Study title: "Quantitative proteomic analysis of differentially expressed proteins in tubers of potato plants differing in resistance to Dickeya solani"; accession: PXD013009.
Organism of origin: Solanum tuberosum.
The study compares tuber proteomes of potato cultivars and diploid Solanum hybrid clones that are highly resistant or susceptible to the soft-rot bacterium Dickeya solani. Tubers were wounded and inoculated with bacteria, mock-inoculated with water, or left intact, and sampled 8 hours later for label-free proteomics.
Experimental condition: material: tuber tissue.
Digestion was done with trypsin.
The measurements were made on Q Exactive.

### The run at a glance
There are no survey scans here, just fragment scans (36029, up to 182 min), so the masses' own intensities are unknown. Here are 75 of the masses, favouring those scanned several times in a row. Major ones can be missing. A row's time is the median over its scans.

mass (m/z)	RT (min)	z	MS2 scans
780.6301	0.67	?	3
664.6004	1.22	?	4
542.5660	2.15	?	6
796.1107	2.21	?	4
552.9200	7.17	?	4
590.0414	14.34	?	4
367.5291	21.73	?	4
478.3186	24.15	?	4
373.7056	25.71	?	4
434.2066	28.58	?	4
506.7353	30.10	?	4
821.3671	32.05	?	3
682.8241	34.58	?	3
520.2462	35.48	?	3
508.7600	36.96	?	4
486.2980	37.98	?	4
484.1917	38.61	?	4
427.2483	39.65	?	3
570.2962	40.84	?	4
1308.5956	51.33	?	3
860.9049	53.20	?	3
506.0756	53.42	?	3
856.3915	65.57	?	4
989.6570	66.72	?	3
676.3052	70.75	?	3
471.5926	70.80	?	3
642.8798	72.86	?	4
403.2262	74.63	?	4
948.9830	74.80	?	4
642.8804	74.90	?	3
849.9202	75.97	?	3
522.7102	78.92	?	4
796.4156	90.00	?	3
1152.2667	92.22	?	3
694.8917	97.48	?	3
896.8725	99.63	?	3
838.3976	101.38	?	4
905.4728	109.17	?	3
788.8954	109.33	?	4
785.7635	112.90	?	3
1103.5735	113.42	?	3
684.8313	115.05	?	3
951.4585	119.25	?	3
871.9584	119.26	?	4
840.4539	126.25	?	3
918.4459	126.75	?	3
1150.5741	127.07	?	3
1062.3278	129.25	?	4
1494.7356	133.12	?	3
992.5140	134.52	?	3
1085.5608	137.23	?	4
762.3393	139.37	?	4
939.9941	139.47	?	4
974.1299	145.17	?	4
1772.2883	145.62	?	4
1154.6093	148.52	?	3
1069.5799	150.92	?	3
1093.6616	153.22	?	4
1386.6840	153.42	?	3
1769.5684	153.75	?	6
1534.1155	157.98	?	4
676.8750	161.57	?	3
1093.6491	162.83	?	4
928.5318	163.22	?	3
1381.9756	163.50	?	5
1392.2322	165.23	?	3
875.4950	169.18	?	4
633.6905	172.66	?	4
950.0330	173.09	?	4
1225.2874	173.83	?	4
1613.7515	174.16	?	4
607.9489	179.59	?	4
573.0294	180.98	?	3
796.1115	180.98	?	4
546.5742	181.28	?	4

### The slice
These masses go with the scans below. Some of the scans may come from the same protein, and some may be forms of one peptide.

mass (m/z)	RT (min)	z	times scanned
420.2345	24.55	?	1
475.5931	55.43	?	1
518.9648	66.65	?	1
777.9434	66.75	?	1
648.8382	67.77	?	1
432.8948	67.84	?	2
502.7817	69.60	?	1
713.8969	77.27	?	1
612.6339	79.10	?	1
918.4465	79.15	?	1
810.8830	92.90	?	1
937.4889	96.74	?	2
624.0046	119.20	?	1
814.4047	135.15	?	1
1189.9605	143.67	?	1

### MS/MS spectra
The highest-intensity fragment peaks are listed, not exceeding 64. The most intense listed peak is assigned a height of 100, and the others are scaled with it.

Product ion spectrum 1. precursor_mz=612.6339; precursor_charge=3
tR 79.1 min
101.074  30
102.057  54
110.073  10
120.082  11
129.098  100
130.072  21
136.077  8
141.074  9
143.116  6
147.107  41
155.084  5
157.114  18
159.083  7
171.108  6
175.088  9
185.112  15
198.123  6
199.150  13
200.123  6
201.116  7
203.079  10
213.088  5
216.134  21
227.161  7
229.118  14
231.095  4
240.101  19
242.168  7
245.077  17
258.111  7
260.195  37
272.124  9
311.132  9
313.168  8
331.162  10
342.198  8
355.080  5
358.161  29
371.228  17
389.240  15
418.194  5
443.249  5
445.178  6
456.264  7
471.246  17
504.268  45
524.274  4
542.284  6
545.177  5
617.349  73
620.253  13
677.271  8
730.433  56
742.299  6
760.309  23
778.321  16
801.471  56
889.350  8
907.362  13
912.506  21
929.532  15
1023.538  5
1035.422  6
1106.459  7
Best hit: SKDSSDGTEQALLDELK
Assignment confidence: very strong, 99%
Annotated peaks: {"y2": 260.20, "y3": 389.24, "y4": 504.27, "y5": 617.35, "y6": 730.43, "y7": 801.47, "y8": 929.53, "b2": 216.13, "b3": 331.16, "b4": 418.19, "b6": 620.25, "b7": 677.27, "b8": 778.32, "b9": 907.36, "b10": 1035.42, "b11": 1106.46, "y3-H2O": 371.23, "y8-NH3": 912.51, "y8-H2O(2+)": 456.26, "b2-H2O": 198.12, "b8-H2O": 760.31, "b9-H2O": 889.35, "b9-H2O(2+)": 445.18, "int(LD)": 229.12, "int(DE)": 245.08, "int(LDE)": 358.16, "int(LLDE)": 471.25}

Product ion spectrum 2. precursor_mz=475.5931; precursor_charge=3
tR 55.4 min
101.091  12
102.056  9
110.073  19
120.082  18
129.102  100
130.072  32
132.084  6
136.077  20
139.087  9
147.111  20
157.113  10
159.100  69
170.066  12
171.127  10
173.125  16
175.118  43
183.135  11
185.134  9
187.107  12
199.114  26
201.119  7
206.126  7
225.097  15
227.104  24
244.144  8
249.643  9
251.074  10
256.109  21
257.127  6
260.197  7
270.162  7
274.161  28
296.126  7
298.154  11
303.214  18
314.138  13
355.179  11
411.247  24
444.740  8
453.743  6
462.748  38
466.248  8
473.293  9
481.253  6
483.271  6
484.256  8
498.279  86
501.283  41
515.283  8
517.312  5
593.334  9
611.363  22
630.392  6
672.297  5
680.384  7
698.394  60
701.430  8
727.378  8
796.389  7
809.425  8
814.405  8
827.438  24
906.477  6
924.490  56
Best hit: KWSVPESLSHVR
Assignment confidence: very strong, 99%
Annotated peaks: {"y1": 175.12, "y3": 411.25, "y3(2+)": 206.13, "y4": 498.28, "y4(2+)": 249.64, "y5": 611.36, "y6": 698.39, "y7": 827.44, "y8": 924.49, "y8(2+)": 462.75, "b4": 501.28, "b6": 727.38, "b7": 814.41, "y4-NH3": 481.25, "y6-H2O": 680.38, "y7-H2O": 809.43, "y8-H2O": 906.48, "y8-H2O(2+)": 453.74, "b2-NH3": 298.15, "b4-H2O": 483.27, "b4-NH3": 484.26, "int(SV)": 187.11, "int(SH)": 225.10, "int(PE)": 227.10, "E immonium": 102.06, "H immonium": 110.07}

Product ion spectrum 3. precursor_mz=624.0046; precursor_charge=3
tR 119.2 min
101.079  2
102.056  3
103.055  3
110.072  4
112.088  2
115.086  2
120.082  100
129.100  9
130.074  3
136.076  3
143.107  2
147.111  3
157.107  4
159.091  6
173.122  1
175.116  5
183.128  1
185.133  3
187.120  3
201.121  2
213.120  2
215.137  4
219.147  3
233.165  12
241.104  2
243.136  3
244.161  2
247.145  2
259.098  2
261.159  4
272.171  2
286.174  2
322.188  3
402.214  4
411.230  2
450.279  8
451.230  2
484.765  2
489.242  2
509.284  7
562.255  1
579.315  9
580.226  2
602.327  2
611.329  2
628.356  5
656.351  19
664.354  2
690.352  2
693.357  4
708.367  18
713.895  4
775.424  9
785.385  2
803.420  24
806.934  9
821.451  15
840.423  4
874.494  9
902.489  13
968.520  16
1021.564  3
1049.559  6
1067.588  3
Best hit: RPPSAFFVFLEEFRK
Assignment confidence: very strong, 99%
Annotated peaks: {"y1": 147.11, "y3": 450.28, "y5": 708.37, "y6": 821.45, "y6(2+)": 411.23, "y7": 968.52, "y7(2+)": 484.77, "y8": 1067.59, "b5": 509.28, "b6": 656.35, "b7": 803.42, "b7(2+)": 402.21, "b8": 902.49, "b9": 1049.56, "y5-H2O": 690.35, "a6": 628.36, "a7": 775.42, "a8": 874.49, "a9": 1021.56, "int(FL-CO)": 233.17, "int(FV)": 247.15, "int(FL)": 261.16, "E immonium": 102.06, "R-NH3 immonium": 112.09, "F immonium": 120.08}

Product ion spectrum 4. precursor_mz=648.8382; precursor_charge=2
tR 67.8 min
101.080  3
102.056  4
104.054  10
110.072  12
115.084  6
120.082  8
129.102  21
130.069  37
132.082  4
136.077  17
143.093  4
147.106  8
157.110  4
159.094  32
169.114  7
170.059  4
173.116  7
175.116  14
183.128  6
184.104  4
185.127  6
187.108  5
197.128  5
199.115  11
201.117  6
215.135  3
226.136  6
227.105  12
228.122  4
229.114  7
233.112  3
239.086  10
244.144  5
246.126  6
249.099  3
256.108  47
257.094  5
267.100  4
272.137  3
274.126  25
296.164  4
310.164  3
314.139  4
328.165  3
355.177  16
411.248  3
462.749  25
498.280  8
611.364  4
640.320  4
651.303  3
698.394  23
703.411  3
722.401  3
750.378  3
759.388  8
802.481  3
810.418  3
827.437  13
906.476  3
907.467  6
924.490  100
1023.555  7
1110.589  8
Compared with scan 2, the neutral mass is about 128.10 Da lighter. The peaks in common include that scan's y1, y3, y4, y5, y6, y7, y8 and y8(2+).
Best hit: WSVPESLSHVR
Assignment confidence: very strong, 99%
Annotated peaks: {"y1": 175.12, "y3": 411.25, "y4": 498.28, "y5": 611.36, "y6": 698.39, "y7": 827.44, "y8": 924.49, "y8(2+)": 462.75, "y9": 1023.56, "y10": 1110.59, "y1-H2O": 157.11, "y7-NH3": 810.42, "y8-H2O": 906.48, "y8-NH3": 907.47, "b2-H2O": 256.11, "b3-H2O": 355.18, "a2": 246.13, "precursor-NH3(2+)": 640.32, "int(SV)": 187.11, "int(VP)": 197.13, "E immonium": 102.06, "H immonium": 110.07, "W immonium": 159.09}

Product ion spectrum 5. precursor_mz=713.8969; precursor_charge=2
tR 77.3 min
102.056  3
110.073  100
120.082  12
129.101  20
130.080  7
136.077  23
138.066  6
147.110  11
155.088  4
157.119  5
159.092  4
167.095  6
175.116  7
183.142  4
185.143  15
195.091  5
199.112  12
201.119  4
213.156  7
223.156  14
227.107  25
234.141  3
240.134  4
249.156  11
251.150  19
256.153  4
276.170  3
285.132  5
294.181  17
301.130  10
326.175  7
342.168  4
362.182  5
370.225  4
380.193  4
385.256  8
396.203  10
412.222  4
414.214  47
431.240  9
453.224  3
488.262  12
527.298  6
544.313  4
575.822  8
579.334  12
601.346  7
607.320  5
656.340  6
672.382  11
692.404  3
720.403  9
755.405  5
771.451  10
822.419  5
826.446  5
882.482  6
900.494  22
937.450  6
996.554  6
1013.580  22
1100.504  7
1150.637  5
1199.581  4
Best hit: LYHLEVALGHFK
Assignment confidence: very strong, 99%
Annotated peaks: {"y1": 147.11, "y2": 294.18, "y3": 431.24, "y4": 488.26, "y5": 601.35, "y6": 672.38, "y7": 771.45, "y8": 900.49, "y9": 1013.58, "y10": 1150.64, "y10(2+)": 575.82, "b3": 414.21, "b4": 527.30, "b5": 656.34, "b6": 755.41, "b7": 826.45, "b9": 996.55, "y1-H2O": 129.10, "y2-H2O": 276.17, "y8-H2O": 882.48, "b3-H2O": 396.20, "int(HL-CO)": 223.16, "int(HL)": 251.15, "int(YH)": 301.13, "int(HLE-H2O)": 362.18, "int(HLE)": 380.19, "E immonium": 102.06, "H immonium": 110.07, "F immonium": 120.08, "Y immonium": 136.08}

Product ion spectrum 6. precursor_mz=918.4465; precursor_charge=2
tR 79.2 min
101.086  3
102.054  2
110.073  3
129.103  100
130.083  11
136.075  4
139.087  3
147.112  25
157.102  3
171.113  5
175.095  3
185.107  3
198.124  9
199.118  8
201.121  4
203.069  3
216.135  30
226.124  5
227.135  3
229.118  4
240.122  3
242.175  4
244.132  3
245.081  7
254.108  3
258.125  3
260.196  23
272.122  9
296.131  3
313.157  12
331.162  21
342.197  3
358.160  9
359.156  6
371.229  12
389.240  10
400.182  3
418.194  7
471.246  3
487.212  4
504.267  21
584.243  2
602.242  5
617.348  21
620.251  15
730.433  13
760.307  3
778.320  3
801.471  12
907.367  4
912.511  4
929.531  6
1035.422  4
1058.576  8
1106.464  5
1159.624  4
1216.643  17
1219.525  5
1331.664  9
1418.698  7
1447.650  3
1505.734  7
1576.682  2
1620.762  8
Same neutral mass as scan 1, at another charge and at about the same time. Recurring here: that scan's b11, y2, y3, y4, y5, y6, y7 and y8.
Best hit: SKDSSDGTEQALLDELK
Assignment confidence: very strong, 99%
Annotated peaks: {"y1": 147.11, "y2": 260.20, "y3": 389.24, "y4": 504.27, "y5": 617.35, "y6": 730.43, "y7": 801.47, "y8": 929.53, "y9": 1058.58, "y10": 1159.62, "y11": 1216.64, "y12": 1331.66, "y13": 1418.70, "y14": 1505.73, "y15": 1620.76, "b2": 216.14, "b3": 331.16, "b4": 418.19, "b6": 620.25, "b8": 778.32, "b9": 907.37, "b10": 1035.42, "b11": 1106.46, "b14": 1447.65, "b15": 1576.68, "y1-H2O": 129.10, "y3-H2O": 371.23, "y8-NH3": 912.51, "b2-H2O": 198.12, "b4-H2O": 400.18, "b5-H2O": 487.21, "b6-H2O": 602.24, "b8-H2O": 760.31, "int(LD-CO)": 201.12, "int(LD)": 229.12, "int(LDE)": 358.16, "int(TEQ)": 359.16, "int(LLDE)": 471.25, "E immonium": 102.05}

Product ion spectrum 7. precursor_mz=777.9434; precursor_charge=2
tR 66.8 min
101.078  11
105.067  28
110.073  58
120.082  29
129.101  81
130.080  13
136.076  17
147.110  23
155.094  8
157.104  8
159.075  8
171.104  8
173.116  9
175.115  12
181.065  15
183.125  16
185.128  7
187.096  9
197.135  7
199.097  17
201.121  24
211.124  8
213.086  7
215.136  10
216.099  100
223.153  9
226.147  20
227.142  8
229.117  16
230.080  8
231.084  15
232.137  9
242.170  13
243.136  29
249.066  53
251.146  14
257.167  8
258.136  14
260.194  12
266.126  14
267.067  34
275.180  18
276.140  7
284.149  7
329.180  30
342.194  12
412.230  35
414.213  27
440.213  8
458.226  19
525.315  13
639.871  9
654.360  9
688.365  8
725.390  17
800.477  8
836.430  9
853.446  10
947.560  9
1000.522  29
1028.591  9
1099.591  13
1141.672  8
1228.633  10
Relative to scan 5, the neutral mass is about 128.09 Da heavier. Recurring here: scan 5's b3. Shifted by that mass, divided by the ion's charge: that scan's y6 to 800.48 (y7 here), y8 to 1028.59 (y9 here), y9 to 1141.67 (y10 here), y10(2+) to 639.87 (y11(2+) here).
Best hit: LYHLEVALGHFKK
Assignment confidence: strong, 90%
Annotated peaks: {"y7": 800.48, "y9": 1028.59, "y10": 1141.67, "y11(2+)": 639.87, "b3": 414.21, "y1-H2O": 129.10, "H immonium": 110.07, "F immonium": 120.08, "Y immonium": 136.08}
Probable second peptide in the scan: SQLEVFQAEIHQK [z=2] - b2 216.10, b3 329.18, y3 412.23, b4 458.23, y4 525.32, y5 654.36, y6 725.39, y8 1000.52, y9 1099.59, y10 1228.63

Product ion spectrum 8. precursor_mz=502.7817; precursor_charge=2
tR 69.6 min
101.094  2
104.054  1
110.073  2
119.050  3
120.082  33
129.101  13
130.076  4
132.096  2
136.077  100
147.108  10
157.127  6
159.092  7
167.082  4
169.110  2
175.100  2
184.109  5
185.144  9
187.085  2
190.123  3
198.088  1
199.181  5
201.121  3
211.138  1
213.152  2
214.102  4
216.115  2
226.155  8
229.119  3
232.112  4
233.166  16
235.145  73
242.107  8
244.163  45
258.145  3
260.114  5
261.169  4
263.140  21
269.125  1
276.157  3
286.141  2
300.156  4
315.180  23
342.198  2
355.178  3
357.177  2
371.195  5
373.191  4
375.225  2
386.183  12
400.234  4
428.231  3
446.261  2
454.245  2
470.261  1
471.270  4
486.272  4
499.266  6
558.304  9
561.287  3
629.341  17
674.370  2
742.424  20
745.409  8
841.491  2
Best hit: YVIAGWAPK
Assignment confidence: very strong, 99%
Annotated peaks: {"y2": 244.16, "y5": 558.30, "y6": 629.34, "y7": 742.42, "y8": 841.49, "b2": 263.14, "y1-H2O": 129.10, "y2-H2O": 226.16, "b5-H2O": 486.27, "a2": 235.15, "int(WAP)": 355.18, "int(AGWA)": 386.18, "int(IAGW)": 428.23, "Y immonium": 136.08, "W immonium": 159.09}
Probable second peptide in the scan: FLAIDAVEK [z=2] - y2 276.16, y3 375.23, y4 446.26, y5 561.29, y6 674.37, y7 745.41

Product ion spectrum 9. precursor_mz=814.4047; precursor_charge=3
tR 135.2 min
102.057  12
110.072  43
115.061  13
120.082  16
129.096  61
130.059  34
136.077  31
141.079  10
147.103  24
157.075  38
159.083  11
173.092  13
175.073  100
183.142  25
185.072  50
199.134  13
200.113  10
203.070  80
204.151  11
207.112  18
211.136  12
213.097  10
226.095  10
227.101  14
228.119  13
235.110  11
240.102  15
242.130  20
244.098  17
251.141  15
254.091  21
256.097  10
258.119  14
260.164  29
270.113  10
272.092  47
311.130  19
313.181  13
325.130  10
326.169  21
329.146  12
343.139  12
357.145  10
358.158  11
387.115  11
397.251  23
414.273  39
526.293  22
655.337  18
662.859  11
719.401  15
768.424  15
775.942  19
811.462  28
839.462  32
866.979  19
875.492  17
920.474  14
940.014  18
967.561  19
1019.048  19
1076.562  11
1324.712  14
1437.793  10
Best hit: DSSDGTEQALLDELKALEEHLK
Assignment confidence: very strong, 99%
Annotated peaks: {"y3(2+)": 199.13, "y4": 526.29, "y5": 655.34, "y6": 768.42, "y7": 839.46, "y8": 967.56, "y11": 1324.71, "y11(2+)": 662.86, "y12": 1437.79, "y12(2+)": 719.40, "y13(2+)": 775.94, "y14(2+)": 811.46, "y15(2+)": 875.49, "y16(2+)": 940.01, "y18(2+)": 1019.05, "y19(2+)": 1076.56, "y15-NH3(2+)": 866.98, "b3-H2O": 272.09, "b4-H2O": 387.12, "a2": 175.07, "int(EQA)": 329.15, "int(LDE)": 358.16, "H immonium": 110.07}

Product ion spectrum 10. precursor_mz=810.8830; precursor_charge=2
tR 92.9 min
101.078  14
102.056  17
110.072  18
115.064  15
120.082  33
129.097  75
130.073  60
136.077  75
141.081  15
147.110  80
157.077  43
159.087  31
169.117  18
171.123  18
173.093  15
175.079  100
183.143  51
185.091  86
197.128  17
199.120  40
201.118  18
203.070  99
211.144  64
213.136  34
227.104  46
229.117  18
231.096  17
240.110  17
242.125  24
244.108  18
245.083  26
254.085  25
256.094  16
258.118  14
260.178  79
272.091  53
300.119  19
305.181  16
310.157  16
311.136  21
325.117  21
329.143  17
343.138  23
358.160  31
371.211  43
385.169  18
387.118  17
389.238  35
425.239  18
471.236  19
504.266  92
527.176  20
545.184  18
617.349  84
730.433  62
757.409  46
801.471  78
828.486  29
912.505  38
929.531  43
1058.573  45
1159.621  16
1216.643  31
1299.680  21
Against scan 6, this peptide measures about 215.13 Da lighter. Recurring here: scan 6's y4, y5, y6, y7, y8, y9, y10 and y11.
Best hit: DSSDGTEQALLDELK
Assignment confidence: very strong, 99%
Annotated peaks: {"y1": 147.11, "y3": 389.24, "y4": 504.27, "y5": 617.35, "y6": 730.43, "y7": 801.47, "y8": 929.53, "y9": 1058.57, "y10": 1159.62, "y11": 1216.64, "y8-NH3": 912.51, "b3-H2O": 272.09, "b4-H2O": 387.12, "b6-H2O": 545.18, "int(EQA-H2O)": 311.14, "int(EQA)": 329.14, "int(LDE)": 358.16, "E immonium": 102.06}

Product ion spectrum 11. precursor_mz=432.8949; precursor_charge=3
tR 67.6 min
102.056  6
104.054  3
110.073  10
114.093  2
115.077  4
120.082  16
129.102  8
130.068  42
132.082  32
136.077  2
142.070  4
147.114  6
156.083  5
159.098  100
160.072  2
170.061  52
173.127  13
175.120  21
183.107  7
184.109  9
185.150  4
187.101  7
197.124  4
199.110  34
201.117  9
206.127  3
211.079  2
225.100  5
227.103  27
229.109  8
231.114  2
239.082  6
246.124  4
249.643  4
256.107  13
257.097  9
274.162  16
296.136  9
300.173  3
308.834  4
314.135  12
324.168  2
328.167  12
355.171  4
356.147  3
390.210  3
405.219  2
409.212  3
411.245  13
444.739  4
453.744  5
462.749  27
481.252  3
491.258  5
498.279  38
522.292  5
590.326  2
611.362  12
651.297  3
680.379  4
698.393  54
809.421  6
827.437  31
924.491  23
The same neutral mass as scan 4, in a different charge state and at about the same time. Recurring here: scan 4's y1, y3, y4, y5, y6, y7, y8 and y8(2+).
Best hit: WSVPESLSHVR
Assignment confidence: very strong, 99%
Annotated peaks: {"y1": 175.12, "y3": 411.25, "y3(2+)": 206.13, "y4": 498.28, "y4(2+)": 249.64, "y5": 611.36, "y6": 698.39, "y7": 827.44, "y8": 924.49, "y8(2+)": 462.75, "y8(3+)": 308.83, "y4-NH3": 481.25, "y6-H2O": 680.38, "y7-H2O": 809.42, "y7-H2O(2+)": 405.22, "y8-H2O(2+)": 453.74, "b2-H2O": 256.11, "a2": 246.12, "int(PES)": 314.14, "int(SHV)": 324.17, "E immonium": 102.06, "H immonium": 110.07}

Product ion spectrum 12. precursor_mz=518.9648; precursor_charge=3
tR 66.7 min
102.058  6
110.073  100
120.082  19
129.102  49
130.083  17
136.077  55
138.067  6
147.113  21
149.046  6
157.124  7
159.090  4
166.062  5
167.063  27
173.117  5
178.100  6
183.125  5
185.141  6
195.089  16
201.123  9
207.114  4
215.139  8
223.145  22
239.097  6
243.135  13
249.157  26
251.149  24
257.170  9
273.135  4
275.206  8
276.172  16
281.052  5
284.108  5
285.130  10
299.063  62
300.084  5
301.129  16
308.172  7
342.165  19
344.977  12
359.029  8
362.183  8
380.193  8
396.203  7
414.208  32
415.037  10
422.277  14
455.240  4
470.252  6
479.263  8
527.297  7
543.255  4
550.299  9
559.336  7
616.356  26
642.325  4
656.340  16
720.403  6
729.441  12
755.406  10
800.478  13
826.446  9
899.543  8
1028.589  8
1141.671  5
Same neutral mass as scan 7, at another charge and at about the same time. The peaks in common include that scan's y7, y9 and y10.
Best hit: LYHLEVALGHFKK
Assignment confidence: very strong, 99%
Annotated peaks: {"y1": 147.11, "y2": 275.21, "y3": 422.28, "y4": 559.34, "y5": 616.36, "y6": 729.44, "y7": 800.48, "y8": 899.54, "y9": 1028.59, "y10": 1141.67, "b4": 527.30, "b5": 656.34, "b6": 755.41, "b7": 826.45, "y1-H2O": 129.10, "b3-H2O": 396.20, "a2": 249.16, "int(GH)": 195.09, "int(LE-CO)": 215.14, "int(LE)": 243.14, "int(HL)": 251.15, "int(YH-CO)": 273.14, "int(FK)": 276.17, "int(YH)": 301.13, "int(LGH)": 308.17, "int(HLE-H2O)": 362.18, "int(HLE)": 380.19, "int(LGHF)": 455.24, "int(GHFK)": 470.25, "int(HLEV)": 479.26, "int(YHLE)": 543.26, "H immonium": 110.07, "F immonium": 120.08, "Y immonium": 136.08}

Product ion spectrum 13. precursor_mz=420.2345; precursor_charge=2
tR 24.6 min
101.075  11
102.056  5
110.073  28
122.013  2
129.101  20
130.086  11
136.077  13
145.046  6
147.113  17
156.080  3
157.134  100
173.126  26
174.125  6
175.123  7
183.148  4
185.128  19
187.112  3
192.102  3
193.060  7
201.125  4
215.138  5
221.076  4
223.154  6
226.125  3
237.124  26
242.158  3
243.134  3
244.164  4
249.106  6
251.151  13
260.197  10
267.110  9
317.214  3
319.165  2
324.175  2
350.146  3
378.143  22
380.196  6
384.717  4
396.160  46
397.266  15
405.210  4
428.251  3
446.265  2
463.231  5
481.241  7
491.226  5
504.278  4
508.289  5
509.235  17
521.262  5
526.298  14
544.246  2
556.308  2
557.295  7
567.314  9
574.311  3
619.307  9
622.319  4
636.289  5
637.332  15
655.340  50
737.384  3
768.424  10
Against scan 9, this peptide measures about 1601.74 Da lighter. Shared peaks include scan 9's y4, y5 and y6.
Best hit: ALEEHLK
Assignment confidence: strong, 95%
Annotated peaks: {"y1": 147.11, "y2": 260.20, "y4": 526.30, "y5": 655.34, "y6": 768.42, "y6(2+)": 384.72, "b2": 185.13, "y1-H2O": 129.10, "y1-NH3": 130.09, "y4-H2O": 508.29, "y5-H2O": 637.33, "y5-H2O(2+)": 319.17, "a2": 157.13, "int(LE-CO)": 215.14, "int(HL-CO)": 223.15, "int(LE)": 243.13, "int(HL)": 251.15, "int(EH)": 267.11, "int(LEEH)": 509.24, "E immonium": 102.06, "H immonium": 110.07}

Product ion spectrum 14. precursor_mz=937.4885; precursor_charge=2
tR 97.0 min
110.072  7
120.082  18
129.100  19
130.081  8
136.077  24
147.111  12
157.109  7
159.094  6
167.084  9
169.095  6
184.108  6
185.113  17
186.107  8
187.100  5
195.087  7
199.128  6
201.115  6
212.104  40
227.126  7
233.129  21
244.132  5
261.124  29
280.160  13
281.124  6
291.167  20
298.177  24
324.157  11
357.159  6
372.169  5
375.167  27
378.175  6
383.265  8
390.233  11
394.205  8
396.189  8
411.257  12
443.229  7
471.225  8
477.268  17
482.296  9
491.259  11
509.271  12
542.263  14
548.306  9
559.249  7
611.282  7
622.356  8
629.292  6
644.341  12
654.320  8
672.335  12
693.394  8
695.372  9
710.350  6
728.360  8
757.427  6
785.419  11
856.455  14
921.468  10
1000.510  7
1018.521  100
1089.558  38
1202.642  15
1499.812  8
Best hit: YPNPSLIAPPEFASVGSK
Assignment confidence: very strong, 99%
Annotated peaks: {"y1": 147.11, "y3": 291.17, "y4": 390.23, "y5": 477.27, "y6": 548.31, "y7": 695.37, "y9": 921.47, "y10": 1018.52, "y11": 1089.56, "y12": 1202.64, "y15": 1499.81, "b2": 261.12, "b3": 375.17, "b5": 559.25, "b6": 672.34, "b7": 785.42, "b8": 856.46, "y10-H2O": 1000.51, "b3-H2O": 357.16, "b6-H2O": 654.32, "a2": 233.13, "a6": 644.34, "a7": 757.43, "int(PN-CO)": 184.11, "int(PN)": 212.10, "int(PSL)": 298.18, "int(PPE)": 324.16, "int(PNPS)": 396.19, "int(PSLI)": 411.26, "int(PPEF)": 471.23, "int(PSLIA)": 482.30, "int(PNPSL)": 509.27, "int(PPEFA)": 542.26, "int(PNPSLI)": 622.36, "int(PPEFAS)": 629.29, "F immonium": 120.08, "Y immonium": 136.08}

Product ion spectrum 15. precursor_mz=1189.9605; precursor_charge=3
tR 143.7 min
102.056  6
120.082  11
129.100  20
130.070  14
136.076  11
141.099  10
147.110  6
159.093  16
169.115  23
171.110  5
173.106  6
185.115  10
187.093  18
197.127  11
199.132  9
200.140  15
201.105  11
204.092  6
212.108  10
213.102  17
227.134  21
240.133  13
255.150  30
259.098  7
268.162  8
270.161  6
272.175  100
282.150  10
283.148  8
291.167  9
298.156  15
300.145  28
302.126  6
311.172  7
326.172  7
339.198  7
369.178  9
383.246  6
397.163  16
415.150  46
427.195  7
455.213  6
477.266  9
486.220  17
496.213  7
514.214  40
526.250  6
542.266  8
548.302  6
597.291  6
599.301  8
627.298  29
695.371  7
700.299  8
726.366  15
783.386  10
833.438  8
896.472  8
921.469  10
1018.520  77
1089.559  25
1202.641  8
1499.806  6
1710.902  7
Relative to scan 14, this peptide measures about 1693.90 Da heavier. Recurring here: scan 14's y5, y6, y7, y9, y10, y11, y12 and y15.
Best hit: WIPDSDVIVGIIEEKYPNPSLIAPPEFASVGSK
Assignment confidence: strong, 90%
Annotated peaks: {"y3": 291.17, "y5": 477.27, "y6": 548.30, "y7": 695.37, "y9": 921.47, "y10": 1018.52, "y11": 1089.56, "y12": 1202.64, "y15": 1499.81, "y17": 1710.90, "a2": 272.18, "int(IPD)": 326.17, "int(PDSDV)": 514.21, "int(PDSDVI)": 627.30, "E immonium": 102.06, "F immonium": 120.08, "Y immonium": 136.08, "W immonium": 159.09}

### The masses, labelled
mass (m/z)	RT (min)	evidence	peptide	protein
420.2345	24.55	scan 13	ALEEHLK	GST N-terminal domain-containing protein (A0ABQ7UXG8)
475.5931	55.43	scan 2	KWSVPESLSHVR	GST N-terminal domain-containing protein (A0ABQ7UXG8)
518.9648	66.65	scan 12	LYHLEVALGHFKK	GST N-terminal domain-containing protein (A0ABQ7UXG8)
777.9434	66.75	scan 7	LYHLEVALGHFKK	GST N-terminal domain-containing protein (A0ABQ7UXG8)
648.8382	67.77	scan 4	WSVPESLSHVR	GST N-terminal domain-containing protein (A0ABQ7UXG8)
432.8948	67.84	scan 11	WSVPESLSHVR	GST N-terminal domain-containing protein (A0ABQ7UXG8)
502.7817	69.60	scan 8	YVIAGWAPK	GST N-terminal domain-containing protein (A0ABQ7UXG8)
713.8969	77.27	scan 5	LYHLEVALGHFK	GST N-terminal domain-containing protein (A0ABQ7UXG8)
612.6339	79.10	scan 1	SKDSSDGTEQALLDELK	GST N-terminal domain-containing protein (A0ABQ7UXG8)
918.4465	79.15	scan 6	SKDSSDGTEQALLDELK	GST N-terminal domain-containing protein (A0ABQ7UXG8)
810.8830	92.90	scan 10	DSSDGTEQALLDELK	GST N-terminal domain-containing protein (A0ABQ7UXG8)
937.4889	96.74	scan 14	YPNPSLIAPPEFASVGSK	GST N-terminal domain-containing protein (A0ABQ7UXG8)
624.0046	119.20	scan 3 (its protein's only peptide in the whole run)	RPPSAFFVFLEEFRK	HMG box domain-containing protein (A0ABQ7TR62) (rests on one peptide)
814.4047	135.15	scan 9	DSSDGTEQALLDELKALEEHLK	GST N-terminal domain-containing protein (A0ABQ7UXG8)
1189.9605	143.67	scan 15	WIPDSDVIVGIIEEKYPNPSLIAPPEFASVGSK	GST N-terminal domain-containing protein (A0ABQ7UXG8)

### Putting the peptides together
- Scans 1, 2, 4, 5, 6, 7, 8, 9, 10, 11, 12, 13, 14 and 15: 11 peptides of GST N-terminal domain-containing protein (KY290_025725, A0ABQ7UXG8). These scans cover residues 69-101, 112-135, 157-180 and 201-209 of its 210 residues.